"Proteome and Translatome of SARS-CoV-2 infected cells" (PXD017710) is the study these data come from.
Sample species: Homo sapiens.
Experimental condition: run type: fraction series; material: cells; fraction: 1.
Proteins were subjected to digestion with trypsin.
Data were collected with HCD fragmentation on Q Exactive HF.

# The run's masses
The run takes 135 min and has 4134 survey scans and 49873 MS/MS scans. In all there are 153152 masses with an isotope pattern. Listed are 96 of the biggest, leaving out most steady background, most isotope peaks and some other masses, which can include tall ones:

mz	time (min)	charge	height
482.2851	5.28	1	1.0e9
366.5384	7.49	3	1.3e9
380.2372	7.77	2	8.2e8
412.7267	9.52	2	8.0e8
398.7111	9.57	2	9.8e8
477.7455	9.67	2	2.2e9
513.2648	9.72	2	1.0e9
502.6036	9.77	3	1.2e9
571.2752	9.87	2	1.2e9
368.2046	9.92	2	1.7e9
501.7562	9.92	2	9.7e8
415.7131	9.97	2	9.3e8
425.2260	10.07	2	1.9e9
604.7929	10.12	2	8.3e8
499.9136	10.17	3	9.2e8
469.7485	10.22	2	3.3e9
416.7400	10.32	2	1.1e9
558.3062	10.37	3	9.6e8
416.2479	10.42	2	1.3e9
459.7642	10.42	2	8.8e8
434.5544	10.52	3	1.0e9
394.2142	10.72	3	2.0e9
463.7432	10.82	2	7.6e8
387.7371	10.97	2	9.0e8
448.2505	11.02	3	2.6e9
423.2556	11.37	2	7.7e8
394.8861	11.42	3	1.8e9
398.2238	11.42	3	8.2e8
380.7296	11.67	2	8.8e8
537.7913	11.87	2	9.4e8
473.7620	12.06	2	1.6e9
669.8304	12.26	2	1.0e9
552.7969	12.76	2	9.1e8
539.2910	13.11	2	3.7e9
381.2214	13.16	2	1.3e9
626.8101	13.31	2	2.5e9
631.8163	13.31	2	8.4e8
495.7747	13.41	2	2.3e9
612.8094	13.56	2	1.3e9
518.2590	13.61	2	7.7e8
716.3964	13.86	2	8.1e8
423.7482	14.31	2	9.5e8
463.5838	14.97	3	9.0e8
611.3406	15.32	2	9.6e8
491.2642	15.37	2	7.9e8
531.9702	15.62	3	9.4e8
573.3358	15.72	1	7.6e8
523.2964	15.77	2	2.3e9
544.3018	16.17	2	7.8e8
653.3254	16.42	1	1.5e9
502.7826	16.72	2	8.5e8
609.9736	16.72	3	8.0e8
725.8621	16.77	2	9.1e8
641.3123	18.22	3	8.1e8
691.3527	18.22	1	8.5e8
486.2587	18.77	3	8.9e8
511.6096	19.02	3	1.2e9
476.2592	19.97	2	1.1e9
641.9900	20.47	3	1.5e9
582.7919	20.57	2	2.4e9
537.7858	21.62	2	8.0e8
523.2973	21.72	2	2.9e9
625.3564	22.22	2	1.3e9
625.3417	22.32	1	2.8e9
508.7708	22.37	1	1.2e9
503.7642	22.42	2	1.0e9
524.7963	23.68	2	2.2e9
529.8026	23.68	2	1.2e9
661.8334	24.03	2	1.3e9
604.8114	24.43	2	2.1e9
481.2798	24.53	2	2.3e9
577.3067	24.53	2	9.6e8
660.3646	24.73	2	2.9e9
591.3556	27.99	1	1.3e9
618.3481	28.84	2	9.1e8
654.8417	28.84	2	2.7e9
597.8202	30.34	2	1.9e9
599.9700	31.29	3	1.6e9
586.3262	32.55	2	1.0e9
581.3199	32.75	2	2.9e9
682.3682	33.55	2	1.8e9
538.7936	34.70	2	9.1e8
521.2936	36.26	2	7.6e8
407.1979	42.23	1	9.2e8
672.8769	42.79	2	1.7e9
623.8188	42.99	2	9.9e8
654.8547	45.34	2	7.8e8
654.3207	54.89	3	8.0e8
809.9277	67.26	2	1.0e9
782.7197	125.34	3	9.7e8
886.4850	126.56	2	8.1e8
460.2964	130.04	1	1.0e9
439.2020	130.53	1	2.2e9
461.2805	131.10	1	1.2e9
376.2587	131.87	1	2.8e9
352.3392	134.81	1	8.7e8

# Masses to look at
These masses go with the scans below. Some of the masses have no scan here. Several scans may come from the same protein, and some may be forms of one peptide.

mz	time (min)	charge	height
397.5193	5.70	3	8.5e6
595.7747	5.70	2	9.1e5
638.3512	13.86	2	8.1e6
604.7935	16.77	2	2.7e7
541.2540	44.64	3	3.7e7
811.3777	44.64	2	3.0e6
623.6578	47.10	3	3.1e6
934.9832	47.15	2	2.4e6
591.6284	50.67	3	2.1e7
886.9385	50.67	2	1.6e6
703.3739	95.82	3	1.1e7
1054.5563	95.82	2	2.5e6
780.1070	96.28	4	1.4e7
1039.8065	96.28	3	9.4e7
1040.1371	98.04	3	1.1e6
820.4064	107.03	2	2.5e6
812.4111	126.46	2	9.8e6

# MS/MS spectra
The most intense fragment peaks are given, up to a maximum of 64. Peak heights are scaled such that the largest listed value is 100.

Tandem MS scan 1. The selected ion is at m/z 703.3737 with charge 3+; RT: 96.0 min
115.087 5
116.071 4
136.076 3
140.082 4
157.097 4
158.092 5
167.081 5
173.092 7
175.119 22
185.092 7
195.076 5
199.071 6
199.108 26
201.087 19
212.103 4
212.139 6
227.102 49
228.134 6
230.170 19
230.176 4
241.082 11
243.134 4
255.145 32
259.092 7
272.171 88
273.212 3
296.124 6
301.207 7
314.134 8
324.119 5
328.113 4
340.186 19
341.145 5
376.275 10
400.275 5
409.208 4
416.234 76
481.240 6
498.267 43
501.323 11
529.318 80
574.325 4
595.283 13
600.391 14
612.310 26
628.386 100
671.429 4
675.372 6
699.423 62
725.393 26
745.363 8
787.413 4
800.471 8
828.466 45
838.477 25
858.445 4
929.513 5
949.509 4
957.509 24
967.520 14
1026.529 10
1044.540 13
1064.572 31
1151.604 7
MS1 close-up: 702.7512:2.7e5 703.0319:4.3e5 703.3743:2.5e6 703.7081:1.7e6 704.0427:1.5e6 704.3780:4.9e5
Annotation: {"int(SP-CO)": 157.097, "y1-NH3": 158.092, "int(SP-H2O)": 167.081, "int(AE-CO)": 173.092, "y1": 175.119, "int(SP)": 185.092, "int(PE-CO)": 199.108, "int(AE)": 201.087, "int(NP)": 212.103, "int(PE)": 227.102, "int(LN)": 228.134, "whole tag": 230.170, "int(EE-H2O)": 241.082, "int(EL)": 243.134, "y2-NH3": 255.145, "int(EE)": 259.092, "y2": 272.171, "a1": 273.212, "int(ESP-H2O)": 296.124, "b1": 301.207, "int(ESP)": 314.134, "int(PEL)": 340.186, "int(NPE)": 341.145, "b2": 416.234, "y4-NH3": 481.240, "y4": 498.267, "a3": 501.323, "b3": 529.318, "y5-NH3": 595.283, "a4": 600.391, "y5": 612.310, "b4": 628.386, "a5": 671.429, "b5": 699.423, "y6": 725.393, "a6": 800.471, "b6": 828.466, "y7": 838.477, "a7": 929.513, "y8-H2O": 949.509, "b7": 957.509, "y8": 967.520, "b8-H2O": 1026.529, "b8": 1044.540, "y9": 1064.572, "y10": 1151.604}
Best candidate: [TMT6plex]-ADLVAEESPELLNPEPR
How sure: near certain, 99%

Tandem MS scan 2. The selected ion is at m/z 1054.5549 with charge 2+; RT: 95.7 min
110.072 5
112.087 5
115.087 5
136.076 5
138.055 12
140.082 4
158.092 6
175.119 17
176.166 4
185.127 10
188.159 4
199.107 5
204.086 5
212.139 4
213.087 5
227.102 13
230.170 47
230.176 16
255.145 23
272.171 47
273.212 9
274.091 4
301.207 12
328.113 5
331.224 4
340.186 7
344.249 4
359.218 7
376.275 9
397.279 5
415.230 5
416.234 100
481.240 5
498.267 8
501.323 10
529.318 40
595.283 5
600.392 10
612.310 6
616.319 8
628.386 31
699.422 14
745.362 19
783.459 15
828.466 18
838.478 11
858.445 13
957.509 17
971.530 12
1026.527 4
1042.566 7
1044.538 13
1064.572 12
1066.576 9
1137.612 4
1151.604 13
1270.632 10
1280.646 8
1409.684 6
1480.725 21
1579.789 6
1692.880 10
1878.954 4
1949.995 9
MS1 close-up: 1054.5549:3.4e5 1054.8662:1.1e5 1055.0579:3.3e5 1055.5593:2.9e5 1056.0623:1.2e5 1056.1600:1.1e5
Same neutral mass as scan 1, in a different charge state and at about the same time. Recurring here: that scan's b8, y1, y2, y4, y5, y7, y9 and y10.
Annotation: {"immonium R-NH3": 112.087, "y1-NH3": 158.092, "y1": 175.119, "int(PE-CO)": 199.107, "int(PE)": 227.102, "whole tag": 230.170, "y2-NH3": 255.145, "y2": 272.171, "a1": 273.212, "b1": 301.207, "int(PEL)": 340.186, "b2": 416.234, "y4-NH3": 481.240, "y4": 498.267, "a3": 501.323, "b3": 529.318, "y5-NH3": 595.283, "a4": 600.392, "y5": 612.310, "b4": 628.386, "b5": 699.422, "b6": 828.466, "y7": 838.478, "b7": 957.509, "b8-H2O": 1026.527, "b8": 1044.538, "y9": 1064.572, "y10": 1151.604, "b10": 1270.632, "y11": 1280.646, "y12": 1409.684, "y13": 1480.725, "y14": 1579.789, "y15": 1692.880}
Best candidate: [TMT6plex]-ADLVAEESPELLNPEPR
How sure: near certain, 99%

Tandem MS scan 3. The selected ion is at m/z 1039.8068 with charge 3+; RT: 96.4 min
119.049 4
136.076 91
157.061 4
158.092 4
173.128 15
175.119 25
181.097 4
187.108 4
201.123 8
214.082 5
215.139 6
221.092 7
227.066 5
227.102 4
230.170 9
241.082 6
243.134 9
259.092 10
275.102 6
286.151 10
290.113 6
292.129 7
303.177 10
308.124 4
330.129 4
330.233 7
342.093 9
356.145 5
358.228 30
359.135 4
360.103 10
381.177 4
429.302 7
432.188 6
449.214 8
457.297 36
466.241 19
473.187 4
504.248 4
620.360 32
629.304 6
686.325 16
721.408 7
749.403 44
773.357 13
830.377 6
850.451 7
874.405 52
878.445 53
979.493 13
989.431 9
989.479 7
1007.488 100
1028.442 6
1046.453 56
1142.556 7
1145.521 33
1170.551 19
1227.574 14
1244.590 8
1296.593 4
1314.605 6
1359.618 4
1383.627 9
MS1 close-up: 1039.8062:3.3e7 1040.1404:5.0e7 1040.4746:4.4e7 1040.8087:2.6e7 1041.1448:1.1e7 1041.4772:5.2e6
Annotation: {"immonium Y": 136.076, "y1-NH3": 158.092, "int(SL-CO)": 173.128, "y1": 175.119, "int(SL)": 201.123, "int(LE-CO)": 215.139, "int(YG)": 221.092, "whole tag": 230.170, "int(EE-H2O)": 241.082, "int(LE)": 243.134, "int(EE)": 259.092, "y2-NH3": 286.151, "int(YGS-H2O)": 290.113, "int(YQ)": 292.129, "y2": 303.177, "int(YGS)": 308.124, "int(DDV)": 330.129, "a1": 330.233, "int(EDD-H2O)": 342.093, "b1": 358.228, "int(EDD)": 360.103, "a2": 429.302, "y3-NH3": 449.214, "b2": 457.297, "y3": 466.241, "int(LEDD)": 473.187, "b3": 620.360, "y4": 629.304, "y5": 686.325, "a4": 721.408, "b4": 749.403, "y6": 773.357, "a5": 850.451, "y7": 874.405, "b5": 878.445, "a6": 979.493, "y8": 989.431, "b6-H2O": 989.479, "b6": 1007.488, "y9-H2O": 1028.442, "y9": 1046.453, "a7": 1142.556, "y10": 1145.521, "b7": 1170.551, "b8": 1227.574, "y11": 1244.590, "b9-H2O": 1296.593, "b9": 1314.605, "y12": 1359.618, "b10-H2O": 1383.627}
Best candidate: [TMT6plex]-QVYEEEYGSSLEDDVVGDTSGYYQR
How sure: near certain, 99%

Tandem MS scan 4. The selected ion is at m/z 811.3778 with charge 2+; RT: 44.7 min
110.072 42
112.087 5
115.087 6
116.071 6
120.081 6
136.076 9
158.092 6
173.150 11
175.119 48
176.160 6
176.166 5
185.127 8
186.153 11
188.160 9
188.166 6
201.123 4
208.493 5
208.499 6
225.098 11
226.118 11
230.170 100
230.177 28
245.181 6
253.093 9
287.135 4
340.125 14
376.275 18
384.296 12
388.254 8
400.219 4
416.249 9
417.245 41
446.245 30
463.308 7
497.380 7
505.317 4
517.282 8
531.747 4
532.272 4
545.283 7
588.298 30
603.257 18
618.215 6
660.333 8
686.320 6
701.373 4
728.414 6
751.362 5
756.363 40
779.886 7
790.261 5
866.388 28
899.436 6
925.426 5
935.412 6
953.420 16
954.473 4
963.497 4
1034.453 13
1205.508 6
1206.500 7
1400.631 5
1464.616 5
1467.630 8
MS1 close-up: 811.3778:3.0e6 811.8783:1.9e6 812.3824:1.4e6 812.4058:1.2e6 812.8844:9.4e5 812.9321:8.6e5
Annotation: {"immonium H": 110.072, "immonium R-NH3": 112.087, "immonium Y": 136.076, "y1-NH3": 158.092, "y1": 175.119, "int(SH)": 225.098, "whole tag": 230.170, "int(HD)": 253.093, "y2-NH3": 287.135, "int(DSH)": 340.125, "a1": 388.254, "y3-NH3": 400.219, "b1": 416.249, "y3": 417.245, "y4": 532.272, "b3": 588.298, "b8 2+": 603.257, "b4": 751.362, "y6": 756.363, "b5": 866.388, "a6": 925.426, "b6-H2O": 935.412, "b6": 953.420, "y8": 1034.453, "b8": 1205.508, "y10": 1206.500}
Best candidate: [TMT6plex]-WGDYDSHDIER
How sure: near certain, 99%

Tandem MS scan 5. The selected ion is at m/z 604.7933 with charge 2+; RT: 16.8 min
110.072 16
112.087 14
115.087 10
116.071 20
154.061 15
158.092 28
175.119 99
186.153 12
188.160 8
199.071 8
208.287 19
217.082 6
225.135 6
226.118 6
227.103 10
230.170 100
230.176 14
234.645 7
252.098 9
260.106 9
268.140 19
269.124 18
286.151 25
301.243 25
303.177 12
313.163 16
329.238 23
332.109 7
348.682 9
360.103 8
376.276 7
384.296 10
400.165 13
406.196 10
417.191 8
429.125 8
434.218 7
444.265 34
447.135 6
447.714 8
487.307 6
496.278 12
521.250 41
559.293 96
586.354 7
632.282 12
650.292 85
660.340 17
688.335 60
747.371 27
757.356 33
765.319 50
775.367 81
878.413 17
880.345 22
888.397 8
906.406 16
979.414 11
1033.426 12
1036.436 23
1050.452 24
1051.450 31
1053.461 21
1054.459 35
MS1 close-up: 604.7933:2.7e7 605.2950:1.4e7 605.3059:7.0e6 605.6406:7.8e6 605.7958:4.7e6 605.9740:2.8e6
Annotation: {"immonium R-NH3": 112.087, "y1-NH3": 158.092, "y1": 175.119, "int(ES-H2O)": 199.071, "int(ES)": 217.082, "whole tag": 230.170, "int(MQ)": 260.106, "y2-NH3": 286.151, "a1": 301.243, "y2": 303.177, "b1": 329.238, "int(DES)": 332.109, "int(DDE)": 360.103, "y3-NH3": 417.191, "y3": 434.218, "b2": 444.265, "int(DDES)": 447.135, "y4": 521.250, "b3": 559.293, "y5-H2O": 632.282, "y5": 650.292, "a4": 660.340, "b4": 688.335, "a5": 747.371, "b5-H2O": 757.356, "y6": 765.319, "b5": 775.367, "a6": 878.413, "y7": 880.345, "b6-H2O": 888.397, "b6": 906.406}
Best candidate: [TMT6plex]-VDDESMQR
How sure: near certain, 99%

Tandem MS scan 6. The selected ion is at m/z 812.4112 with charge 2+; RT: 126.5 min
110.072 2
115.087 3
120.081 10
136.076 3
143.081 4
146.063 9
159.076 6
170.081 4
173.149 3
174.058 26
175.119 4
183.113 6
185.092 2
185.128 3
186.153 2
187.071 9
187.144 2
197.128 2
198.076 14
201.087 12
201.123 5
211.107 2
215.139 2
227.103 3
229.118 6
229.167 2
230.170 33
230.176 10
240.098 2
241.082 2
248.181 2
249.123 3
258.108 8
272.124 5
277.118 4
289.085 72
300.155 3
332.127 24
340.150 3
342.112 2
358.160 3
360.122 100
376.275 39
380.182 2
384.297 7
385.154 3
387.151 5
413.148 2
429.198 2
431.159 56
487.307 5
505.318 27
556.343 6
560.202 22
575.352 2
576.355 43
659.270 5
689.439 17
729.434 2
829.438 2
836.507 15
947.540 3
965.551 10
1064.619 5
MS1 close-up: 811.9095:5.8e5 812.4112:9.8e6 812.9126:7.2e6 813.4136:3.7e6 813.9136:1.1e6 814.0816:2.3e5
Annotation: {"int(AA-CO)": 115.087, "immonium F": 120.081, "int(AA)": 143.081, "a1": 146.063, "int(DA-CO)": 159.076, "b1": 174.058, "int(LA)": 185.128, "int(DA)": 187.071, "int(AE)": 201.087, "int(EV-CO)": 201.123, "int(EV-H2O)": 211.107, "int(EV)": 229.118, "whole tag": 230.170, "int(EF-CO)": 249.123, "int(DAA)": 258.108, "int(AAE)": 272.124, "int(EF)": 277.118, "b2": 289.085, "int(AEV)": 300.155, "a3": 332.127, "int(EVE-H2O)": 340.150, "b3-H2O": 342.112, "int(EVE)": 358.160, "b3": 360.122, "y1": 376.275, "int(DAAE)": 387.151, "b4-H2O": 413.148, "int(AEVE)": 429.198, "b4": 431.159, "y2-H2O": 487.307, "y2": 505.318, "b5": 560.202, "y3": 576.355, "b6": 659.270, "y4": 689.439, "y5": 836.507, "y6-H2O": 947.540, "y6": 965.551, "y7": 1064.619}
Best candidate: [Acetyl]-MDAAEVEFLAEK[TMT6plex]
How sure: near certain, 99%

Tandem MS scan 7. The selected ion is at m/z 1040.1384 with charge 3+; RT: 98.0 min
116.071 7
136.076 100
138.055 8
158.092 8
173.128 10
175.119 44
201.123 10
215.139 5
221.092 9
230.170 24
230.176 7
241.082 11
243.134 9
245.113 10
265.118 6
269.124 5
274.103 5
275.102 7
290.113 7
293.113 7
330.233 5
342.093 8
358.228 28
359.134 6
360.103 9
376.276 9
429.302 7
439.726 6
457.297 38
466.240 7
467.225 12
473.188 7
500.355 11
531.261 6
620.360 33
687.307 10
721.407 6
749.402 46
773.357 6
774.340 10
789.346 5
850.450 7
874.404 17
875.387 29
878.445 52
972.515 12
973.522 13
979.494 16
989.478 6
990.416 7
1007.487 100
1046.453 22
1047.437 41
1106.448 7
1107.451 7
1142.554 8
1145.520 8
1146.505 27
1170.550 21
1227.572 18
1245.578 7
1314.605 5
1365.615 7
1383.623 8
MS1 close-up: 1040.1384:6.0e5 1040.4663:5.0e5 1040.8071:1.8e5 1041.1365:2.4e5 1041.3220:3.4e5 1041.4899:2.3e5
Compared with scan 3, this peptide measures about 0.99 Da heavier. Shared peaks include that scan's b3, b4, b5, b6, b7, b8, b9 and y1. Shifted by that mass: scan 3's y3 to 467.225, y5 to 687.307, y6 to 774.340, y7 to 875.387, y8 to 990.416.
Annotation: {"immonium Y": 136.076, "y1-NH3": 158.092, "int(SL-CO)": 173.128, "y1": 175.119, "int(SL)": 201.123, "int(LE-CO)": 215.139, "int(YG)": 221.092, "whole tag": 230.170, "int(LE)": 243.134, "int(YE-CO)": 265.118, "int(GDT)": 274.103, "int(YE-H2O)": 275.102, "int(YE)": 293.113, "a1": 330.233, "int(EDD-H2O)": 342.093, "b1": 358.228, "int(EDD)": 360.103, "a2": 429.302, "b2": 457.297, "y3": 467.225, "int(LEDD)": 473.188, "b3": 620.360, "y5": 687.307, "a4": 721.407, "b4": 749.402, "y6": 774.340, "a5": 850.450, "y7": 875.387, "b5": 878.445, "a6": 979.494, "b6-H2O": 989.478, "y8": 990.416, "b6": 1007.487, "y9": 1047.437, "a7": 1142.554, "y10": 1146.505, "b7": 1170.550, "b8": 1227.572, "y11": 1245.578, "b9": 1314.605, "b10-H2O": 1383.623}
Best candidate: [TMT6plex]-QVYEEEYGSSLEDDVVGDTSGYYQ[Deamidated]R
How sure: very likely, 95%

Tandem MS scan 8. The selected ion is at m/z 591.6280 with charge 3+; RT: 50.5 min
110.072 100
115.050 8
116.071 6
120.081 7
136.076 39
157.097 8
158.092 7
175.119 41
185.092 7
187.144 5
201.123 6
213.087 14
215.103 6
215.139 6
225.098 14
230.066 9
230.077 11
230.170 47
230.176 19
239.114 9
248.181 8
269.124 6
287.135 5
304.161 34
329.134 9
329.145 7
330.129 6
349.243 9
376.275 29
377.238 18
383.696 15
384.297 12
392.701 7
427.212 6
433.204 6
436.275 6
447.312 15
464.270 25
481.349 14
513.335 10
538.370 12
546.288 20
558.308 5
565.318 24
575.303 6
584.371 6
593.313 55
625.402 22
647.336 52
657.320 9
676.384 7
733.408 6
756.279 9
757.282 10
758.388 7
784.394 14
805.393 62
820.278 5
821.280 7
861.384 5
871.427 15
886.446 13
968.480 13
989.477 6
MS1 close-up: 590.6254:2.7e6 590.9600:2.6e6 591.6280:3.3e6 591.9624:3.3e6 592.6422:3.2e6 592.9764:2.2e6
Annotation: {"immonium H": 110.072, "immonium F": 120.081, "int(PS-CO)": 157.097, "y1-NH3": 158.092, "y1": 175.119, "int(PS)": 185.092, "int(TL-CO)": 187.144, "int(PD)": 213.087, "int(TL)": 215.139, "int(SH)": 225.098, "whole tag": 230.170, "int(HT)": 239.114, "y2-NH3": 287.135, "y2": 304.161, "a1": 349.243, "b1": 377.238, "y6-H2O 2+": 383.696, "y6 2+": 392.701, "y7-H2O 2+": 427.212, "y3": 433.204, "a2": 436.275, "b2": 464.270, "y4": 546.288, "a3": 565.318, "b3-H2O": 575.303, "b3": 593.313, "y5": 647.336, "y6": 784.394, "b5": 805.393, "y7": 871.427, "y8": 968.480, "b7": 989.477}
Best candidate: [TMT6plex]-FSEPDPSHTLEER
How sure: near certain, 99%

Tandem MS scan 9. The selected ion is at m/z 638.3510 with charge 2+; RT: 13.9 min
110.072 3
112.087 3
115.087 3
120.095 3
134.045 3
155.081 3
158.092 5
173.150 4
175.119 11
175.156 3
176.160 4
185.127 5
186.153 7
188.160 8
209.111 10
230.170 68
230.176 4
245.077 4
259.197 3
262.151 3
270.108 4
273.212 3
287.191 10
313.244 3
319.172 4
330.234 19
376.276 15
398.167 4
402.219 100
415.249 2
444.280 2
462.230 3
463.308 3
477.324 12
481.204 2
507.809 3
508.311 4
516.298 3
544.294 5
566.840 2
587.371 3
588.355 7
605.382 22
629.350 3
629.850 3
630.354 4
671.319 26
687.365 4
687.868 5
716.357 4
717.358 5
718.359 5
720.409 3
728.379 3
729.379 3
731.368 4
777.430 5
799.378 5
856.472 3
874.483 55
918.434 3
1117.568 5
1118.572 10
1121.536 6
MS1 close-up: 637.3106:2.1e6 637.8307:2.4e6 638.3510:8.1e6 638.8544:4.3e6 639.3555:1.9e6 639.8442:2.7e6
Annotation: {"int(PG)": 155.081, "whole tag": 230.170, "a1": 259.197, "int(DPG)": 270.108, "b1": 287.191, "y1": 376.276, "int(PGDQ)": 398.167, "b2": 402.219, "y2": 477.324, "y3-H2O": 587.371, "y3-NH3": 588.355, "y3": 605.382, "prec-H2O 2+": 629.350, "prec-H2O 2+ M+1": 629.850, "prec-H2O 2+ M+2": 630.354, "b5": 671.319, "y4": 720.409, "y5": 777.430, "b6": 799.378, "y6-H2O": 856.472, "y6": 874.483}
Best candidate: [TMT6plex]-GDPGDQTK[TMT6plex]
How sure: near certain, 99%

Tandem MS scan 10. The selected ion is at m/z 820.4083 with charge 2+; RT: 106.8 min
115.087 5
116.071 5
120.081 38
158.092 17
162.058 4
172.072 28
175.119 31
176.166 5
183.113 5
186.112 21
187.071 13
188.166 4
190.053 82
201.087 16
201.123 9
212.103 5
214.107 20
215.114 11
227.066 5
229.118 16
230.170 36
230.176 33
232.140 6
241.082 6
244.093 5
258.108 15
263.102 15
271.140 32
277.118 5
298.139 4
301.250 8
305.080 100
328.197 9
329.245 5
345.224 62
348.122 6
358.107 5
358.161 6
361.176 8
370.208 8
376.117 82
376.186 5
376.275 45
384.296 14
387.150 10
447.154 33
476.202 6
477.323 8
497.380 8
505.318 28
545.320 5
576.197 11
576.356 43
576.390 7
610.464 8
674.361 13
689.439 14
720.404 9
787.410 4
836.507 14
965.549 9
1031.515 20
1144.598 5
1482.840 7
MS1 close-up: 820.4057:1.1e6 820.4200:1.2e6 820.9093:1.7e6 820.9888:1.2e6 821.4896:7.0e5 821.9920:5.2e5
Relative to scan 6, this peptide measures about 15.99 Da heavier. The peaks in common include that scan's y1, y2, y3, y4, y5 and y6. Moved by the same mass: that scan's b1 to 190.053, b2 to 305.080, b3 to 376.117, b4 to 447.154, b5 to 576.197.
Annotation: {"immonium F": 120.081, "a1": 162.058, "int(DA)": 187.071, "b1": 190.053, "int(AE)": 201.087, "int(EV-CO)": 201.123, "int(EV)": 229.118, "whole tag": 230.170, "b2-CH4SO": 241.082, "int(DAA)": 258.108, "int(EF)": 277.118, "b2": 305.080, "a3": 348.122, "b3-H2O": 358.107, "int(EVE)": 358.161, "b3": 376.117, "int(VEF)": 376.186, "y1": 376.275, "int(DAAE)": 387.150, "b4": 447.154, "y2": 505.318, "b5": 576.197, "y3": 576.356, "y4": 689.439, "y5": 836.507, "y6": 965.549}
Best candidate: [Acetyl]-M[Oxidation]DAAEVEFLAEK[TMT6plex]
How sure: near certain, 99%

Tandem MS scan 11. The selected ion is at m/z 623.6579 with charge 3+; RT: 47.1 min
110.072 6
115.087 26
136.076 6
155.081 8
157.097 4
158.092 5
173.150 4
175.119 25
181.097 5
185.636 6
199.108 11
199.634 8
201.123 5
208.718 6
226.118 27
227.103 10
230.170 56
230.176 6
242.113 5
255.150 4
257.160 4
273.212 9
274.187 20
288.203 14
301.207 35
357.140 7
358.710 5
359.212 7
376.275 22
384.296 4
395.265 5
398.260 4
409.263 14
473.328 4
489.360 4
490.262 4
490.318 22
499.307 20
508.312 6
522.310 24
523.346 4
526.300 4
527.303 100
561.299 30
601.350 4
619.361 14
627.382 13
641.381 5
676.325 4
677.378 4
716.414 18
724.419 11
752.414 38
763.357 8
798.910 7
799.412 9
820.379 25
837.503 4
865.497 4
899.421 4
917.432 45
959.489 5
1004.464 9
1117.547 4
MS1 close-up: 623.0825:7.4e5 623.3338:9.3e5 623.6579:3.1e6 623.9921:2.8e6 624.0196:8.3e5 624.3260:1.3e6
Annotation: {"int(PG)": 155.081, "y1-NH3": 158.092, "y1": 175.119, "int(PE-CO)": 199.108, "int(LS)": 201.123, "int(PQ)": 226.118, "int(PE)": 227.103, "whole tag": 230.170, "int(SPG)": 242.113, "y2-NH3": 257.160, "a1": 273.212, "y2": 274.187, "b1": 301.207, "int(PGSD)": 357.140, "b2": 398.260, "y4": 490.262, "a3": 499.307, "b3": 527.303, "y5": 561.299, "y6": 676.325, "a5": 724.419, "b5": 752.414, "y7": 763.357, "y8": 820.379, "a6": 837.503, "b6": 865.497, "y9-H2O": 899.421, "y9": 917.432, "y10": 1004.464, "y11": 1117.547}
Best candidate: [TMT6plex]-APEPQLSPGSDASEVR
How sure: near certain, 99%

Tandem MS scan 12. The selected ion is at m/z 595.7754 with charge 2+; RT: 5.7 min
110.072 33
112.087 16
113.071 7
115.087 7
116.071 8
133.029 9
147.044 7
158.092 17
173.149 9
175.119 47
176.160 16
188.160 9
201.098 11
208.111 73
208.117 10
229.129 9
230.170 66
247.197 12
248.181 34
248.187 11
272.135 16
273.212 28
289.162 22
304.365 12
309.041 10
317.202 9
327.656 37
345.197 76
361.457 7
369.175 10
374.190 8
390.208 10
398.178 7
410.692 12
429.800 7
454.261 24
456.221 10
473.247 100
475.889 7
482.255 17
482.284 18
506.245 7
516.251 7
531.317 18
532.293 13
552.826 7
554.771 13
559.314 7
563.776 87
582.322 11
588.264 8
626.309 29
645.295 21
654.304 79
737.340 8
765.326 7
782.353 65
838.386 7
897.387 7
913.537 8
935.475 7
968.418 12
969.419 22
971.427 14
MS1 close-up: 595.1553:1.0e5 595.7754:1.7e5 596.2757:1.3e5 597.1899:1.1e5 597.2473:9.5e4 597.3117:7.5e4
Annotation: {"immonium H": 110.072, "immonium R-NH3": 112.087, "y1-NH3": 158.092, "y1": 175.119, "whole tag": 230.170, "y2-NH3": 272.135, "y2": 289.162, "a1": 317.202, "b4 2+": 327.656, "b1": 345.197, "y3": 390.208, "a2": 454.261, "y4-CH4SO": 473.247, "b2": 482.255, "prec-CH4SO 2+": 563.776, "a4": 626.309, "y6-CH4SO": 645.295, "b4": 654.304, "b5-CH4SO": 737.340, "y7-CH4SO": 782.353, "b6-CH4SO": 838.386}
Best candidate: [TMT6plex]-DHGDM[Oxidation]TNR
How sure: near certain, 99%

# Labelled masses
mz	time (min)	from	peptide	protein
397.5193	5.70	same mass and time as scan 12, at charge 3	[TMT6plex]-DHGDM[Oxidation]TNR	PRPF8
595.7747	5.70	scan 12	[TMT6plex]-DHGDM[Oxidation]TNR	PRPF8
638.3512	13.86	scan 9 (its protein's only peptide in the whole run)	[TMT6plex]-GDPGDQTK[TMT6plex]	FAM120A (rests on one peptide)
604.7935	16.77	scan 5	[TMT6plex]-VDDESMQR	PRPF8
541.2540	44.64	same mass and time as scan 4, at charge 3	[TMT6plex]-WGDYDSHDIER	PRPF8
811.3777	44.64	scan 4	[TMT6plex]-WGDYDSHDIER	PRPF8
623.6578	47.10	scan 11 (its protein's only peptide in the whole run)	[TMT6plex]-APEPQLSPGSDASEVR	EPS8L1 (rests on one peptide)
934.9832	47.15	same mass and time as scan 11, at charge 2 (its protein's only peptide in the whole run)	[TMT6plex]-APEPQLSPGSDASEVR	EPS8L1 (rests on one peptide)
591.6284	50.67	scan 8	[TMT6plex]-FSEPDPSHTLEER	SMOC1
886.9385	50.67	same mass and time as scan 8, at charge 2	[TMT6plex]-FSEPDPSHTLEER	SMOC1
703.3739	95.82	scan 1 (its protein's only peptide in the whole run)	[TMT6plex]-ADLVAEESPELLNPEPR	SLC39A4 (rests on one peptide)
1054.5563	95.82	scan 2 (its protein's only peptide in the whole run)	[TMT6plex]-ADLVAEESPELLNPEPR	SLC39A4 (rests on one peptide)
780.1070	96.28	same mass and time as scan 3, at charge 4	[TMT6plex]-QVYEEEYGSSLEDDVVGDTSGYYQR	ANXA5
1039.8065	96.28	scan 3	[TMT6plex]-QVYEEEYGSSLEDDVVGDTSGYYQR	ANXA5
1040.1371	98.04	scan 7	[TMT6plex]-QVYEEEYGSSLEDDVVGDTSGYYQ[Deamidated]R	ANXA5
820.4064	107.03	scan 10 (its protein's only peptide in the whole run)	[Acetyl]-M[Oxidation]DAAEVEFLAEK[TMT6plex]	GINS2 (rests on one peptide)
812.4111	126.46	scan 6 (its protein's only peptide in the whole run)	[Acetyl]-MDAAEVEFLAEK[TMT6plex]	GINS2 (rests on one peptide)

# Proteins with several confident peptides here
- Scans 4, 5 and 12: 3 peptides of Pre-mRNA-processing-splicing factor 8 (PRPF8, Q6P2Q9). These scans cover residues 72-79, 1232-1239 and 1668-1678 of its 2335 residues.